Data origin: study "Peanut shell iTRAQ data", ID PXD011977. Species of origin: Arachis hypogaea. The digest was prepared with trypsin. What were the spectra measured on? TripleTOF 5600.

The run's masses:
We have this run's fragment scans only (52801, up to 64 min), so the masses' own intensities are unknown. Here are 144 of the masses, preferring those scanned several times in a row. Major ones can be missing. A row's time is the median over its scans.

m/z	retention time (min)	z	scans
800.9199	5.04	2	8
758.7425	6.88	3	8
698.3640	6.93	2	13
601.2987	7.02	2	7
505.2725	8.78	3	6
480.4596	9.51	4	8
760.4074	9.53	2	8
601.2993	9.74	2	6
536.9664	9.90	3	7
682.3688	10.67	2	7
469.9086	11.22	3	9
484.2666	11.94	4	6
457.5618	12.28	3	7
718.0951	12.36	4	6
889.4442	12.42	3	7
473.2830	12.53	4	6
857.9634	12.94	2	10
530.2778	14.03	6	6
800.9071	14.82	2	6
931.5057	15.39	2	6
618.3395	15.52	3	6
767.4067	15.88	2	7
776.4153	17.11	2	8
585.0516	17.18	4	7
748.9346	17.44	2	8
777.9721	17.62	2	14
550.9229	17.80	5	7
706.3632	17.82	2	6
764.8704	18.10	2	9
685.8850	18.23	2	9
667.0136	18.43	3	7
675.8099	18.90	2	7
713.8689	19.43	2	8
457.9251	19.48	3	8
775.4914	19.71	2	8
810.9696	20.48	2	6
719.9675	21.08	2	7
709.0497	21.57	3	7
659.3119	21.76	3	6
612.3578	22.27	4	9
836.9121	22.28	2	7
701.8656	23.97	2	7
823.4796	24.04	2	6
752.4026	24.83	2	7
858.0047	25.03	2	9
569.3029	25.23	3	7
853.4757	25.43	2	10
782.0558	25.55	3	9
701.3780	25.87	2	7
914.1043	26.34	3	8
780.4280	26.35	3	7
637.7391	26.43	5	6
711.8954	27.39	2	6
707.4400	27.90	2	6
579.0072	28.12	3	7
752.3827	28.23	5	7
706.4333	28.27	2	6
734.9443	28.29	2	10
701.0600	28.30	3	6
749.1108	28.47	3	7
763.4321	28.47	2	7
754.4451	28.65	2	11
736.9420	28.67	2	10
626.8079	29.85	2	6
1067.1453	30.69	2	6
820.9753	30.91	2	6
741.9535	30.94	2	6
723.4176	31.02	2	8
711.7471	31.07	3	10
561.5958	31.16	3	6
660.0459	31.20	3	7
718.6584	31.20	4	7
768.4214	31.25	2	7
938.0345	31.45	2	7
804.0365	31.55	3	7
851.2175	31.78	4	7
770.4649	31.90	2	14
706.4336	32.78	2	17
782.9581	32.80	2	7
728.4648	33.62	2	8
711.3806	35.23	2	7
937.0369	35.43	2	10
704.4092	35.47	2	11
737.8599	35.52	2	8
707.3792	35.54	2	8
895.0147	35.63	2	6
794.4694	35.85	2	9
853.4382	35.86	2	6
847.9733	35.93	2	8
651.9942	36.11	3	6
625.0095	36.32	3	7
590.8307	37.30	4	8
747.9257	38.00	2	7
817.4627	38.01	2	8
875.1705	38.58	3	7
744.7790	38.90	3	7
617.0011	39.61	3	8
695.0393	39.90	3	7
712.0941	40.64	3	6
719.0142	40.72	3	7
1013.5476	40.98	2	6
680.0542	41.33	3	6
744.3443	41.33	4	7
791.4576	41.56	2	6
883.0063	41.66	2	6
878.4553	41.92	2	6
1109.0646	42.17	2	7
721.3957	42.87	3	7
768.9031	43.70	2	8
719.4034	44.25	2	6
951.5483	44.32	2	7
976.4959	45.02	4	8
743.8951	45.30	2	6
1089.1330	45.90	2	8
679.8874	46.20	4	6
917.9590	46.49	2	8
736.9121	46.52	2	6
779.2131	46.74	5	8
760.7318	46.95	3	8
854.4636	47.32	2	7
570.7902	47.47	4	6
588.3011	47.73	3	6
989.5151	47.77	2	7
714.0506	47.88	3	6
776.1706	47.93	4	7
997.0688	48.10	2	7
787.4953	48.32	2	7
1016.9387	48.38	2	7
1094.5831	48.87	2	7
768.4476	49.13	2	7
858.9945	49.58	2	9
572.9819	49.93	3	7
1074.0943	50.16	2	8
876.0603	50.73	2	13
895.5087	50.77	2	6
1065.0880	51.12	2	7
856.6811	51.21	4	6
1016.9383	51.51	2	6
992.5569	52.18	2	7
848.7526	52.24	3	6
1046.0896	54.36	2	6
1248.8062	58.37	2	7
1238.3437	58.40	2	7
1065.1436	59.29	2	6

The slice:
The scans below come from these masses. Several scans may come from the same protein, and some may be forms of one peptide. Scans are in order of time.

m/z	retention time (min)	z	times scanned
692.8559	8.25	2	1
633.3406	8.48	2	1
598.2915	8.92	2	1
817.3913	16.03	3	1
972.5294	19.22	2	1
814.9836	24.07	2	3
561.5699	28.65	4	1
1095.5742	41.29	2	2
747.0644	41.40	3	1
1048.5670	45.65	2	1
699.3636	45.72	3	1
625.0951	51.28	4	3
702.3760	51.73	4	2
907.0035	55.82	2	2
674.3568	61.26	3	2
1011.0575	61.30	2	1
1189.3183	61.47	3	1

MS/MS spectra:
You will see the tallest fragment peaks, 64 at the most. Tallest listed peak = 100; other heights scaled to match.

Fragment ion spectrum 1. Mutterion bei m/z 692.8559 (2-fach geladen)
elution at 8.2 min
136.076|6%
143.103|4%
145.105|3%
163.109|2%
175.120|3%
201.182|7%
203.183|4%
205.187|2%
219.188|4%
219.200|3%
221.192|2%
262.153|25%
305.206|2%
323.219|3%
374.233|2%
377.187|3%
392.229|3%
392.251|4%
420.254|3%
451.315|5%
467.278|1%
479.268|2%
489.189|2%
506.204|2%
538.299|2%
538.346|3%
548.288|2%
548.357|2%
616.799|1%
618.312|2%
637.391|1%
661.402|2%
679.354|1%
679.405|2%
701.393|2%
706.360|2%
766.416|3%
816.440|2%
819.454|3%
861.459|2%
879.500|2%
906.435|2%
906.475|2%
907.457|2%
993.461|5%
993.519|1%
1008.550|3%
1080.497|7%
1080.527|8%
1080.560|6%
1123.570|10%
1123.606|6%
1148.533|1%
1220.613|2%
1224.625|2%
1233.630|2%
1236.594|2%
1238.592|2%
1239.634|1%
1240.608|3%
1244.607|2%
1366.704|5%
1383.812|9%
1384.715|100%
Matched peaks: y1 +R = 175.12, y2 +S = 262.15, y8 = 906.44, b1 +[iTRAQ8plex]-S = 392.25, b2 +S = 479.27, b4 +SI = 679.41, b5 +S = 766.42, b6 +I = 879.50, b7 +E = 1008.55, b8 +D = 1123.57, y4-NH3 = 489.19, b3-H2O = 548.29, precursor = 1384.72
Candidate: [iTRAQ8plex]-SSSISIEDSR 90%

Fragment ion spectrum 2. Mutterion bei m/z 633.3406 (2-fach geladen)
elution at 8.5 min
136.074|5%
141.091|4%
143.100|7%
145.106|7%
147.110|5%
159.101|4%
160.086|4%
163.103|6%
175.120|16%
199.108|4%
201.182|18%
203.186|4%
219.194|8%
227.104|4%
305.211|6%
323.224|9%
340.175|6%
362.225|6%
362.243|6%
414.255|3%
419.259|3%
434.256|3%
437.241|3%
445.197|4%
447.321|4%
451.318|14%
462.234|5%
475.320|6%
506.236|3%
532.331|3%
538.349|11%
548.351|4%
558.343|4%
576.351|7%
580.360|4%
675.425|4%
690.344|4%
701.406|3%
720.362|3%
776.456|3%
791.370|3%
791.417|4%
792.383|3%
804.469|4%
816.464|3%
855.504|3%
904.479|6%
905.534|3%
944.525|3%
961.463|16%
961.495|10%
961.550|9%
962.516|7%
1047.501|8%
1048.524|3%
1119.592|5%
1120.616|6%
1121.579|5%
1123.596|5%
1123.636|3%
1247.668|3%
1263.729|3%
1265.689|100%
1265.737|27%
Matched peaks: y1 +R = 175.12, y4 +TAD = 462.23, y6 +VE = 690.34, y8 +LT = 904.48, b2 +[iTRAQ8plex]-GL = 475.32, b6 = 905.53, a2 = 447.32
Candidate: [iTRAQ8plex]-GLTVETADR 90%

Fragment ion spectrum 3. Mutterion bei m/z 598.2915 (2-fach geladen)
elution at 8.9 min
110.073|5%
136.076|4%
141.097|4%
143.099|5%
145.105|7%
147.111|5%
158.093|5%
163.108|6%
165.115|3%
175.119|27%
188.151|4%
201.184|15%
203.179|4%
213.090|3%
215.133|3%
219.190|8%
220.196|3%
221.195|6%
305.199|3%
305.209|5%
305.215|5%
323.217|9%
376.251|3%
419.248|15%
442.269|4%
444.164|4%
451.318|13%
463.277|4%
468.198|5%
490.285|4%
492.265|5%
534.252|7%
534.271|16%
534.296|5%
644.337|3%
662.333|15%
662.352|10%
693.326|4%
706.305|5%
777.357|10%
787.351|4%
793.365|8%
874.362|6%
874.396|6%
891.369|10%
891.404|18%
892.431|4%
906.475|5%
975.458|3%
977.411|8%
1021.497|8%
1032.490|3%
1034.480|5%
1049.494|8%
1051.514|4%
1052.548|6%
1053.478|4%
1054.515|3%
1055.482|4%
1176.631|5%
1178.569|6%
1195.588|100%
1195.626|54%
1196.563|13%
Matched peaks: y1 +R = 175.12, y4 +MLD = 534.27, y6 +GD = 706.31, y7 +A = 777.36, b1 +[iTRAQ8plex]-N = 419.25, b2 +A = 490.29, b4 +GD = 662.33, b6 +ML = 906.48, b7 +D = 1021.50, y1-NH3 = 158.09, b4-H2O = 644.34, tag ion = 305.22
Candidate: [iTRAQ8plex]-NAGDMLDR 99%

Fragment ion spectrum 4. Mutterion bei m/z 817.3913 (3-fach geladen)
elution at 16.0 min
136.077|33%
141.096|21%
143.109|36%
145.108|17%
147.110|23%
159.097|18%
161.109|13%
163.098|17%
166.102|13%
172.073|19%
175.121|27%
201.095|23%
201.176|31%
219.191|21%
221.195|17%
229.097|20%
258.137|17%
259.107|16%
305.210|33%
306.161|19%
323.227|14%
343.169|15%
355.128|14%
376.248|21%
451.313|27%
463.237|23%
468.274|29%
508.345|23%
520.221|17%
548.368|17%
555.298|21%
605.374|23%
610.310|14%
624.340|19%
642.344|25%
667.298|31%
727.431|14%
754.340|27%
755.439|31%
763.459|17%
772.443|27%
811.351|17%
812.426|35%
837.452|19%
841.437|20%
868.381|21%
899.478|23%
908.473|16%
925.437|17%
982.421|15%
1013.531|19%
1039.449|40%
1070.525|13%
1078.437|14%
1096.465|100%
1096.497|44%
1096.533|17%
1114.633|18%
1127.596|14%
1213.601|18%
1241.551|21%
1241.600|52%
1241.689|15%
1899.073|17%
Matched peaks: y1 +R = 175.12, y8 = 754.34, y10 +GG = 868.38, y12 +GG = 982.42, y13 +G = 1039.45, y13(2+) = 520.22, y14 +G = 1096.47, b1 +[iTRAQ8plex]-Y = 468.27, b2 +S = 555.30, b3 +S = 642.34, b4 +L = 755.44, b5 +G = 812.43, b6 +S = 899.48, b8 +GG = 1013.53, b9 +G = 1070.53, b12 +GGG = 1241.60, y22-NH3(2+) = 811.35, b3-H2O = 624.34, a12 = 1213.60, imm Y = 136.08, tag ion = 305.21
Candidate: [iTRAQ8plex]-YSSLGSGGGGGGIGGGGGGSGFGGSSR 99%

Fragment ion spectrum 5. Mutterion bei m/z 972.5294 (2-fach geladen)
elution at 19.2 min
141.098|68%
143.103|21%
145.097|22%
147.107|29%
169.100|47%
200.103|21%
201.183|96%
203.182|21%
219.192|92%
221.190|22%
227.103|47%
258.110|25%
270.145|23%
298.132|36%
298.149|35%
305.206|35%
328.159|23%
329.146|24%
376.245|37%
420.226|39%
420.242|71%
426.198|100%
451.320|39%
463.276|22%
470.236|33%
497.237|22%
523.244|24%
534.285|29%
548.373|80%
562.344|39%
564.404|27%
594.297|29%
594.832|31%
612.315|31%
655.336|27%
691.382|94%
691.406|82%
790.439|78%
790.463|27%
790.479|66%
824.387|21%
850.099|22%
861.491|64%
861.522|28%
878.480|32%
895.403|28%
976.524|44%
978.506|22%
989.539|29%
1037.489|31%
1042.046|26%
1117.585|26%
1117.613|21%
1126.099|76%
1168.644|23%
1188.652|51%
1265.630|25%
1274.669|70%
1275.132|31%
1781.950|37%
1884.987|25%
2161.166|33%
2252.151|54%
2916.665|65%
Matched peaks: y1 +K[iTRAQ8plex] = 451.32, y2 +L = 564.40, y8 = 1168.64, b1 +[iTRAQ8plex]-N[Deamidated] = 420.24, b2 +N = 534.29, b6 = 976.52, b9 +SSD = 1265.63
Candidate: [iTRAQ8plex]-N[Deamidated]NLESISSDDLK[iTRAQ8plex] 80%

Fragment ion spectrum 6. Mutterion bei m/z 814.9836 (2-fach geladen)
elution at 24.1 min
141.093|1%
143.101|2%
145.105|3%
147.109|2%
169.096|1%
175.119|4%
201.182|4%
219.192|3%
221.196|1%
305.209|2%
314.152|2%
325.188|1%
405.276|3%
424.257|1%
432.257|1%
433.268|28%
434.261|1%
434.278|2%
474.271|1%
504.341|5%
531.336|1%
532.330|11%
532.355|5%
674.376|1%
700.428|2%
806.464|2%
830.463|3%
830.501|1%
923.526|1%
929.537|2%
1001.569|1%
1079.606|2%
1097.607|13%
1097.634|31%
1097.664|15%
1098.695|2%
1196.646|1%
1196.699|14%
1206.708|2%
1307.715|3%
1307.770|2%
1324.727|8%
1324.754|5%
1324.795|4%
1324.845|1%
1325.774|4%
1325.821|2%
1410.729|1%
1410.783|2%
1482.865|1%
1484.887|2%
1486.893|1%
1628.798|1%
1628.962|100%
Matched peaks: y1 +R = 175.12, y4 +GIE = 474.27, y6 +SL = 674.38, y8 +GV = 830.46, y9 +V = 929.54, y11 +PA = 1097.63, y12 +V = 1196.70, b1 +[iTRAQ8plex]-Q = 433.27, b2 +V = 532.33, b4 +PA = 700.43, b11 = 1325.82, y11-H2O = 1079.61, a1 = 405.28, a2 = 504.34, precursor-NH3(2+) = 806.46, precursor = 1628.96, internal PAVG = 325.19, internal PAVGV = 424.26
Candidate: [iTRAQ8plex]-QVPAVGVSLGIER 99%

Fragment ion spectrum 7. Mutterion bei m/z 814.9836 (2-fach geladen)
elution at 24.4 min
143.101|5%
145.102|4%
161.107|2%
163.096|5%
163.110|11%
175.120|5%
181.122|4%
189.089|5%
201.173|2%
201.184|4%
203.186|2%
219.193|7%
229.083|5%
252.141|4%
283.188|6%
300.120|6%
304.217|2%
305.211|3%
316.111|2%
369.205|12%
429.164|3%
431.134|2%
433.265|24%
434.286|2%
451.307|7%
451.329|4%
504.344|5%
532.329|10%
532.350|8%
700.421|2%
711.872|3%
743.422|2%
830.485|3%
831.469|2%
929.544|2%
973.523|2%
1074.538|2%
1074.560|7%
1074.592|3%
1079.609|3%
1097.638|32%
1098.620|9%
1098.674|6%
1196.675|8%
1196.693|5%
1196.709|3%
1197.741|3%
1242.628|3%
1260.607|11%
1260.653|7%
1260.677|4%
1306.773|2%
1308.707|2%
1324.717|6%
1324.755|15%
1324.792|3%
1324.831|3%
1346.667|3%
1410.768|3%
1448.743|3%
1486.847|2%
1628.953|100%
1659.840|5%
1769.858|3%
Same precursor as scan 6 and at about the same time. The peaks in common include scan 6's b1, b4, y1, y9, y11 and y12.
Matched peaks: y1 +R = 175.12, y8 = 830.49, y9 +V = 929.54, y11 +PA = 1097.64, y12 +V = 1196.69, b1 +[iTRAQ8plex]-Q = 433.27, b2 +V = 532.35, b4 +PA = 700.42, y11-H2O = 1079.61, a2 = 504.34
Candidate: [iTRAQ8plex]-QVPAVGVSLGIER 90%

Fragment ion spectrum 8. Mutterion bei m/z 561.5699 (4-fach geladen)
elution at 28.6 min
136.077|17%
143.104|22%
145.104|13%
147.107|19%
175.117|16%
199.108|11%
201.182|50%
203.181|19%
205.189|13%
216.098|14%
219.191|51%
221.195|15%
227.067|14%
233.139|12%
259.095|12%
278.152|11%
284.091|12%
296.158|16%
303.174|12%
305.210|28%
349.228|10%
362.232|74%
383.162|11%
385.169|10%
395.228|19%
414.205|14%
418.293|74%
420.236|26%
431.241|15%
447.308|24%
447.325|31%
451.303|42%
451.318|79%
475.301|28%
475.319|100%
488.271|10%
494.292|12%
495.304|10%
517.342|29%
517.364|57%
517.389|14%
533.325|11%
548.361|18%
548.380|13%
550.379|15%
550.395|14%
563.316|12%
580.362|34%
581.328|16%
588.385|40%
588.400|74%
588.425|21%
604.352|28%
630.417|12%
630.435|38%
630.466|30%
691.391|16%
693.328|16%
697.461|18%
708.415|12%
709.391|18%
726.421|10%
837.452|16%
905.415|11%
Matched peaks: y1 +K[iTRAQ8plex] = 451.32, y2 +E = 580.36, y3 +E = 709.39, y4 +Q = 837.45, b2 +[iTRAQ8plex]-VA = 475.32, b3 +E = 604.35, y3-H2O = 691.39, a2 = 447.33, tag ion = 305.21
Candidate: [iTRAQ8plex]-VAEEQIK[iTRAQ8plex]QEEK[iTRAQ8plex] 60%

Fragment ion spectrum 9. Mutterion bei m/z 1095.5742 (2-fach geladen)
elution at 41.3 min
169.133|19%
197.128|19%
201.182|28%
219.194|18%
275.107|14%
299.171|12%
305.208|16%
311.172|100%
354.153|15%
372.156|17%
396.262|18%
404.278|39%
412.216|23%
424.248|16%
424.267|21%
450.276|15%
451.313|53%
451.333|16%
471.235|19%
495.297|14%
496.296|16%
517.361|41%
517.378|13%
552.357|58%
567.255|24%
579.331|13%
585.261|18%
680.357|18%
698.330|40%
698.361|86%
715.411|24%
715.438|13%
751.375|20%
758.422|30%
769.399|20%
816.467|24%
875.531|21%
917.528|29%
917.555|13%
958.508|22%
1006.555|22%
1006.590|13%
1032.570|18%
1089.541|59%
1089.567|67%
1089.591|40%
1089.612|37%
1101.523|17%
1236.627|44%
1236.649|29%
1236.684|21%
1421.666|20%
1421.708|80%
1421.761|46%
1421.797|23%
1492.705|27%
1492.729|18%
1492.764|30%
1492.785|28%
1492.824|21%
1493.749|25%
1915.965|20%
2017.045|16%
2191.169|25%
Matched peaks: y1 +K[iTRAQ8plex] = 451.31, y2 +T = 552.36, y3 +Y = 715.44, y4 +T = 816.47, y5 +T = 917.53, y6 +D = 1032.57, y7 +G = 1089.57, y8 +F = 1236.65, y10 +GQ = 1421.71, y11 +A = 1492.76, y15(2+) = 958.51, y16 +T = 2017.05, b2 +[Acetyl]-MT = 275.11, b3 +P = 372.16, b4 +V = 471.24, b5 +N = 585.26, b6 +L = 698.36, b7 +A = 769.40, b10 +GQF = 1101.52, b3-H2O = 354.15, b5-H2O = 567.26, b6-H2O = 680.36, b7-H2O = 751.38, internal NLA = 299.17, internal PVN = 311.17, internal PVNLA = 495.30
Candidate: [Acetyl]-MTPVNLAGQFGDTTYTK[iTRAQ8plex] 99%

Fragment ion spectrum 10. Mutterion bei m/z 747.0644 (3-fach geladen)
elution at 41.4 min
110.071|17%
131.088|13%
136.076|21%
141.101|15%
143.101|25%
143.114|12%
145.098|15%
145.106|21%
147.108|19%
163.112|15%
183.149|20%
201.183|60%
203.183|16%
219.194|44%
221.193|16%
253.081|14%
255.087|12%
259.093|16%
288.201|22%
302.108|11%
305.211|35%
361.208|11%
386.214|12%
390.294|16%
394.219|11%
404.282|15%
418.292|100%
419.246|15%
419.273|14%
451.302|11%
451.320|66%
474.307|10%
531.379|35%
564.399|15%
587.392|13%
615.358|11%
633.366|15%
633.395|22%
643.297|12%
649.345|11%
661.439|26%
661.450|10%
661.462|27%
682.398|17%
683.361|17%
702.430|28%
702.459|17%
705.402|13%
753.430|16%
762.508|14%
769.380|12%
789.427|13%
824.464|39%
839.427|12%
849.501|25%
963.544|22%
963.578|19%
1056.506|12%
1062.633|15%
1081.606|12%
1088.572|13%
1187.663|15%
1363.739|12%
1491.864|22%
Matched peaks: y6 = 682.40, y7 +A = 753.43, y8 +A = 824.46, y11 +SAV = 1081.61, b4 = 683.36, y3-NH3 = 394.22, b6-H2O = 839.43, imm H = 110.07, tag ion = 305.21
Candidate: [iTRAQ8plex]-GSSFSSSTISAVAASLAHVR 90%

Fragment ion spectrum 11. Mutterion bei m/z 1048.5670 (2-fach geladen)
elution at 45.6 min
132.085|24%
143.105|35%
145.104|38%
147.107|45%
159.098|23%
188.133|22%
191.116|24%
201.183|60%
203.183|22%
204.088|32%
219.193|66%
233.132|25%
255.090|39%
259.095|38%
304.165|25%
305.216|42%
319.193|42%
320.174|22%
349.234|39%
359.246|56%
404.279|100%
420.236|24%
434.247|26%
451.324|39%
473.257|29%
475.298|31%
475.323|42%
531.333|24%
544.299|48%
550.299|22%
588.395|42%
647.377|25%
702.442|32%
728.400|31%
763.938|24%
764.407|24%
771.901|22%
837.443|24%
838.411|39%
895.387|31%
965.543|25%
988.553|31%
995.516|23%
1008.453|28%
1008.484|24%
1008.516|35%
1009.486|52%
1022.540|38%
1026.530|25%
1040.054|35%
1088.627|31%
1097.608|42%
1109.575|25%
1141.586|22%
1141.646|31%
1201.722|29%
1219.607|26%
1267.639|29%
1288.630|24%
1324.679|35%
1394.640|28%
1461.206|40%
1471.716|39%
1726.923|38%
Matched peaks: y2 +ER = 304.17, y7 = 895.39, y8 +L = 1008.48, y12 = 1394.64, b1 +[iTRAQ8plex]-V = 404.28, b2 +A = 475.32, b3 +I = 588.40, b4 +N = 702.44, b8 = 1088.63, b9 +L = 1201.72, y15-NH3(2+) = 838.41, precursor-NH3(2+) = 1040.05
Candidate: [iTRAQ8plex]-VAINLSADLPMSFEER 90%

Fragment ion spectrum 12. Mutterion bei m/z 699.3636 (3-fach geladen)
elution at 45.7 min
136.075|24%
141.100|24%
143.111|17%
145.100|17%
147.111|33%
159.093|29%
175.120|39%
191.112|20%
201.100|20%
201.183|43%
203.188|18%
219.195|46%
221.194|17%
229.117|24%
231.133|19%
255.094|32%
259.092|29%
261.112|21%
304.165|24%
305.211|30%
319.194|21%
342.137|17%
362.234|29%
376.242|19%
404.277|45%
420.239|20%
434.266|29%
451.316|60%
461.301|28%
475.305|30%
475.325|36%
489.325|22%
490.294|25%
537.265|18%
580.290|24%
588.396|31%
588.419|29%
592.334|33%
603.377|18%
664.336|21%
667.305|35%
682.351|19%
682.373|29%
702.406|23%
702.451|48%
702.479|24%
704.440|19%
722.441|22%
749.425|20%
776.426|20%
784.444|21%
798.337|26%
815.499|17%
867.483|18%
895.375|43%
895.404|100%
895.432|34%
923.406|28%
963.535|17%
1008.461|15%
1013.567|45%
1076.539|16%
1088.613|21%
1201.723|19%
The same neutral mass as scan 11, at another charge and at about the same time. Recurring here: scan 11's b1, b2, b3, b4, b8, b9, y2 and y7.
Matched peaks: y1 +R = 175.12, y2 +E = 304.17, y5 +SFE = 667.31, y6 +M = 798.34, y7 +P = 895.40, b1 +[iTRAQ8plex]-V = 404.28, b2 +A = 475.33, b3 +I = 588.40, b4 +N = 702.45, b8 = 1088.61, b9 +L = 1201.72
Candidate: [iTRAQ8plex]-VAINLSADLPMSFEER 99%

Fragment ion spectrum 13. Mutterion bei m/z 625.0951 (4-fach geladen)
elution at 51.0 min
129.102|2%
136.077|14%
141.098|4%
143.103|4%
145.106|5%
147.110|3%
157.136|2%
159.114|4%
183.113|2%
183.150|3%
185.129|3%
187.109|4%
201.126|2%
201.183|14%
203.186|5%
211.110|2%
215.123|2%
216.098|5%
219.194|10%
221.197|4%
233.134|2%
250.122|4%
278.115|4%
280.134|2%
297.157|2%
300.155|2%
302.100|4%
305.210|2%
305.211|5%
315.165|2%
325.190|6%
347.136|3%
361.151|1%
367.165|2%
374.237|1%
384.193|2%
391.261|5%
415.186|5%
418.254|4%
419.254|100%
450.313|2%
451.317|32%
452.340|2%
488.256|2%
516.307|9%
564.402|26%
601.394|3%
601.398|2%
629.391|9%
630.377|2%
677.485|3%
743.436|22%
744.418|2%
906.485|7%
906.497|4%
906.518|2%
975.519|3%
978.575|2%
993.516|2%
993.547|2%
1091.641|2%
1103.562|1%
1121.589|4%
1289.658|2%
Matched peaks: y1 +K[iTRAQ8plex] = 451.32, y2 +L = 564.40, y3 +I = 677.49, y6 +ADD = 978.58, b1 +[iTRAQ8plex]-N = 419.25, b2 +P = 516.31, b3 +L = 629.39, b4 +N = 743.44, b5 +Y = 906.50, b7 +SQ = 1121.59, y9-H2O(2+) = 630.38, b6-H2O = 975.52, a1 = 391.26, a3 = 601.40, internal VS-CO = 159.11, internal LA = 185.13, internal VS = 187.11, internal SQ = 216.10, internal NY = 278.12, internal SQV-H2O = 297.16, internal LAD = 300.16, internal ADD = 302.10, internal SQV = 315.17, imm Y = 136.08, tag ion = 305.21
Candidate: [iTRAQ8plex]-NPLNYSQVSVLADDILK[iTRAQ8plex] 99%

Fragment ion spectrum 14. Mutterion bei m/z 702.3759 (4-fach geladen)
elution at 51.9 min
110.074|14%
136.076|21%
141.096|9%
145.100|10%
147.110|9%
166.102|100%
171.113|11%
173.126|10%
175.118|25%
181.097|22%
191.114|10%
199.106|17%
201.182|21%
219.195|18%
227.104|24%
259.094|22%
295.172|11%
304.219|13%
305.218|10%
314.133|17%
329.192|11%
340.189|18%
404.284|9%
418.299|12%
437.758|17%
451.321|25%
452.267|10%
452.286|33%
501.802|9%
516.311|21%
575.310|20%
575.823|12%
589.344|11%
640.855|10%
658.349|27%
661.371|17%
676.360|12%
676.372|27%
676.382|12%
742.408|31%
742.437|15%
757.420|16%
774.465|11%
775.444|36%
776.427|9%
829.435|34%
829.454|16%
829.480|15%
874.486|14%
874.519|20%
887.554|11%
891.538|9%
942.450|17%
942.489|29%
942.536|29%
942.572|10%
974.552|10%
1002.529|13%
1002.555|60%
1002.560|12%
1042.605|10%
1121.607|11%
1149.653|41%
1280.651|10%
Matched peaks: y1 +R = 175.12, y4 +IVE = 516.31, y6 +PE = 742.41, y7 +S = 829.44, y8 +L = 942.54, y15(2+) = 829.45, b1 +[iTRAQ8plex]-F = 452.29, b2 +H = 589.34, b2(2+) = 295.17, b3 +S = 676.37, b4 +V = 775.44, b5 +V = 874.52, b5(2+) = 437.76, b6 +Q = 1002.56, b7 +F = 1149.65, b8 +M = 1280.65, b3-H2O = 658.35, b4-H2O = 757.42, internal SPE = 314.13, internal PEI = 340.19, imm H = 110.07
Candidate: [iTRAQ8plex]-FHSVVQFMPTVSTVLSPEIVER 99%

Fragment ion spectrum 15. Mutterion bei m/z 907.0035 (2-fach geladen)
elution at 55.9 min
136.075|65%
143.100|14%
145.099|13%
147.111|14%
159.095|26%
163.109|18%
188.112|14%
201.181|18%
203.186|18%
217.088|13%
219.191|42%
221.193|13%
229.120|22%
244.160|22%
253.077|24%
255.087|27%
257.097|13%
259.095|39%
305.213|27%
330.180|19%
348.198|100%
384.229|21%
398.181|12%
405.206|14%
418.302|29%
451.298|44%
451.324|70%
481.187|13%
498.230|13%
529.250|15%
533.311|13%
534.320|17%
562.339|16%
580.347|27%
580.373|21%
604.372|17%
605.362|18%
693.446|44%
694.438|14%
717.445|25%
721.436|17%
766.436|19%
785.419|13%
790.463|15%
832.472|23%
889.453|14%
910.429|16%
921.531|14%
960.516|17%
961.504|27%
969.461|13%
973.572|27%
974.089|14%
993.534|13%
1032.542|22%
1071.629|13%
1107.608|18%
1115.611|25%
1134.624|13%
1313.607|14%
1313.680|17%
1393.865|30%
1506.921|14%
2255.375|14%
Matched peaks: no assignments
Candidate: no reliable match

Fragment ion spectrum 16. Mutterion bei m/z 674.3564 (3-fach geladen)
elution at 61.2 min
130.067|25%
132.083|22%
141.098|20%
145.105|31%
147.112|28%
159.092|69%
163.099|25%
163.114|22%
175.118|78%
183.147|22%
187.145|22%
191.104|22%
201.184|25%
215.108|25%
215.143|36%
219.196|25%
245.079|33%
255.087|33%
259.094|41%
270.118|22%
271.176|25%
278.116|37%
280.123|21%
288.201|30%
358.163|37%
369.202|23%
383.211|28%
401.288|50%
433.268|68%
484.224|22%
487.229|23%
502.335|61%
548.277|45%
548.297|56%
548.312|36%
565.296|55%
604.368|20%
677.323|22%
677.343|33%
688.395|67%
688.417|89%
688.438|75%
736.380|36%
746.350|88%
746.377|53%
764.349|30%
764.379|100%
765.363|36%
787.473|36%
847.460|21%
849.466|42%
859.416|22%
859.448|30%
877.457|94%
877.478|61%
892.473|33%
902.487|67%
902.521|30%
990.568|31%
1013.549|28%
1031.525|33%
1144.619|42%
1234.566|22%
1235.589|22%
Matched peaks: y1 +R = 175.12, y2 +L = 288.20, y3 +L = 401.29, y4 +T = 502.34, y5 +W = 688.42, y6 +V = 787.47, y7 +D = 902.52, y9 +LE = 1144.62, b1 +[iTRAQ8plex]-Q = 433.27, b2 +D = 548.30, b3 +E = 677.34, b4 +S = 764.38, b5 +L = 877.46, y2-NH3 = 271.18, y8-H2O = 1013.55, b4-H2O = 746.35, b5-H2O = 859.45, a4 = 736.38, a5 = 849.47, internal DE = 245.08, internal LED = 358.16, imm W = 159.09
Candidate: [iTRAQ8plex]-QDESLLEDVWTLLR 99%

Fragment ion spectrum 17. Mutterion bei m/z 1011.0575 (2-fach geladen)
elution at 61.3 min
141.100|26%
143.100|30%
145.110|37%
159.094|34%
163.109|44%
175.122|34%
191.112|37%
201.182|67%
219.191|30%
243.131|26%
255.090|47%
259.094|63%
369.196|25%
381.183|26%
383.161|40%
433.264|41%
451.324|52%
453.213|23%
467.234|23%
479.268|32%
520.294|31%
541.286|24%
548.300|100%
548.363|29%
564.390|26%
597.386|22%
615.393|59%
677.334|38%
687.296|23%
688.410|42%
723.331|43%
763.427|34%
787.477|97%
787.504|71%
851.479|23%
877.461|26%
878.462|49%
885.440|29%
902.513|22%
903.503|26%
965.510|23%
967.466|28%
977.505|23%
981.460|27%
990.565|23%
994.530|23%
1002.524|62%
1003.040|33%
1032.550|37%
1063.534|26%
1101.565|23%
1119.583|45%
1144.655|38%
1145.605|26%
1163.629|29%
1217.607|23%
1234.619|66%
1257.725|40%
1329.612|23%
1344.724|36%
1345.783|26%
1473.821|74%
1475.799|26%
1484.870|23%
The same neutral mass as scan 16, at another charge and at about the same time. Recurring here: scan 16's b1, b2, b3, b5, y5, y6 and y7.
Matched peaks: y5 = 688.41, y6 +V = 787.48, y7 +D = 902.51, y9 +LE = 1144.66, y10 +L = 1257.73, y12 +ES = 1473.82, b1 +[iTRAQ8plex]-Q = 433.26, b2 +D = 548.30, b3 +E = 677.33, b5 +SL = 877.46, b7 +LE = 1119.58, b8 +D = 1234.62, b7-H2O = 1101.57, b8-NH3 = 1217.61, a2 = 520.29, precursor-NH3(2+) = 1002.52, imm W = 159.09
Candidate: [iTRAQ8plex]-QDESLLEDVWTLLR 99%

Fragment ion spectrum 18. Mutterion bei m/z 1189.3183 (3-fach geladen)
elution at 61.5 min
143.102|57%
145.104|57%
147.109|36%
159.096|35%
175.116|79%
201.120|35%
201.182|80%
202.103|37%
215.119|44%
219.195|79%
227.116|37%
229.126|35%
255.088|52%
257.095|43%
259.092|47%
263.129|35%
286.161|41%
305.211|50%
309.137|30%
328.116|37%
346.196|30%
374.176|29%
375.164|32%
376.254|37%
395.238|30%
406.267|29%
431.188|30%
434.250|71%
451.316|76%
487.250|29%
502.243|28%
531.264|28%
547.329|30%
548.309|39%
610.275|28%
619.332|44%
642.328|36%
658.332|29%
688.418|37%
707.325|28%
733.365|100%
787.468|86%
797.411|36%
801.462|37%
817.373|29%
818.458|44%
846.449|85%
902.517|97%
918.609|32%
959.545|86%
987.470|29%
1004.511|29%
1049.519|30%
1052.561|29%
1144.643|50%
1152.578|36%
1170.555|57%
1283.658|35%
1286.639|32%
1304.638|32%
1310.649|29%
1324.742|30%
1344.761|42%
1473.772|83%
Relative to scan 17, the neutral mass is about 1544.83 Da heavier. Recurring here: that scan's y5, y6, y7 and y9.
Matched peaks: y1 +R = 175.12, y5 = 688.42, y6 +V = 787.47, y7 +D = 902.52, y9 +LE = 1144.64, y11 +SL = 1344.76, y12 +E = 1473.77, b1 +[iTRAQ8plex]-E = 434.25, b2 +N = 548.31, b3 +A = 619.33, b4 +N = 733.37, b5 +L = 846.45, b6 +L = 959.55, b9 +PDD = 1286.64, b2-NH3 = 531.26, a1 = 406.27, a5 = 818.46, tag ion = 305.21
Candidate: [iTRAQ8plex]-ENANLLPDDMK[iTRAQ8plex]QDESLLEDVWTLLR 99%

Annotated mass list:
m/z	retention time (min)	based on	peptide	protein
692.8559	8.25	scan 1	[iTRAQ8plex]-SSSISIEDSR	Uncharacterized protein (A0A445DN07)
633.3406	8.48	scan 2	[iTRAQ8plex]-GLTVETADR	Histidine--tRNA ligase, cytoplasmic (A0A445DKF6)
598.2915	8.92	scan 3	[iTRAQ8plex]-NAGDMLDR	ATP synthase subunit gamma (A0A445B3M2)
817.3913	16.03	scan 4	[iTRAQ8plex]-YSSLGSGGGGGGIGGGGGGSGFGGSSR	Uncharacterized protein (A0A445DN07)
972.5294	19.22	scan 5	[iTRAQ8plex]-N[Deamidated]NLESISSDDLK[iTRAQ8plex] (uncertain)	Histidine--tRNA ligase, cytoplasmic (A0A445DKF6), if the peptide is right
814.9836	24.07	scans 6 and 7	[iTRAQ8plex]-QVPAVGVSLGIER	Histidine--tRNA ligase, cytoplasmic (A0A445DKF6)
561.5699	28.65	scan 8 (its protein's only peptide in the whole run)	[iTRAQ8plex]-VAEEQIK[iTRAQ8plex]QEEK[iTRAQ8plex] (uncertain)	HMA domain-containing protein (A0A445C1Y7), if the peptide is right (rests on one peptide)
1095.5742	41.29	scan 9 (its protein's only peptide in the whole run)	[Acetyl]-MTPVNLAGQFGDTTYTK[iTRAQ8plex]	RRM domain-containing protein (A0A445E1J1) (rests on one peptide)
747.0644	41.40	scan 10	[iTRAQ8plex]-GSSFSSSTISAVAASLAHVR	Histidine--tRNA ligase, cytoplasmic (A0A445DKF6)
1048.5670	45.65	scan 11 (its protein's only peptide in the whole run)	[iTRAQ8plex]-VAINLSADLPMSFEER	Mg-protoporphyrin IX chelatase (A0A444Z872) (rests on one peptide)
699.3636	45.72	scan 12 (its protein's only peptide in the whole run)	[iTRAQ8plex]-VAINLSADLPMSFEER	Mg-protoporphyrin IX chelatase (A0A444Z872) (rests on one peptide)
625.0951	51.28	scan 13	[iTRAQ8plex]-NPLNYSQVSVLADDILK[iTRAQ8plex]	ATP synthase subunit gamma (A0A445B3M2)
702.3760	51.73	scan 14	[iTRAQ8plex]-FHSVVQFMPTVSTVLSPEIVER	ATP synthase subunit gamma (A0A445B3M2)
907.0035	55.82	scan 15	unassigned	-
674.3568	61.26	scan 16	[iTRAQ8plex]-QDESLLEDVWTLLR	Nuclear pore complex protein (A0A445AP26)
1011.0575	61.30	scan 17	[iTRAQ8plex]-QDESLLEDVWTLLR	Nuclear pore complex protein (A0A445AP26)
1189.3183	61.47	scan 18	[iTRAQ8plex]-ENANLLPDDMK[iTRAQ8plex]QDESLLEDVWTLLR	Nuclear pore complex protein (A0A445AP26)

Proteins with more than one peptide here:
- Scans 1 and 4: 2 peptides of Uncharacterized protein (Ahy_A03g010635, A0A445DN07). These scans cover residues 181-207 and 484-493 of its 559 residues.
- Scans 2, 6, 7 and 10: 3 peptides of Histidine--tRNA ligase, cytoplasmic (Ahy_A04g021479, A0A445DKF6). These scans cover residues 13-32, 640-648 and 750-762 of its 875 residues. Scan 5 may belong here too.
- Scans 3, 13 and 14: 3 peptides of ATP synthase subunit gamma (Ahy_A10g047851, A0A445B3M2). These scans cover residues 171-187, 201-222 and 285-292 of its 321 residues.
- Scans 16, 17 and 18: 2 peptides of Nuclear pore complex protein (Ahy_B01g052297, A0A445AP26). These scans cover residues 314-338 of its 1087 residues.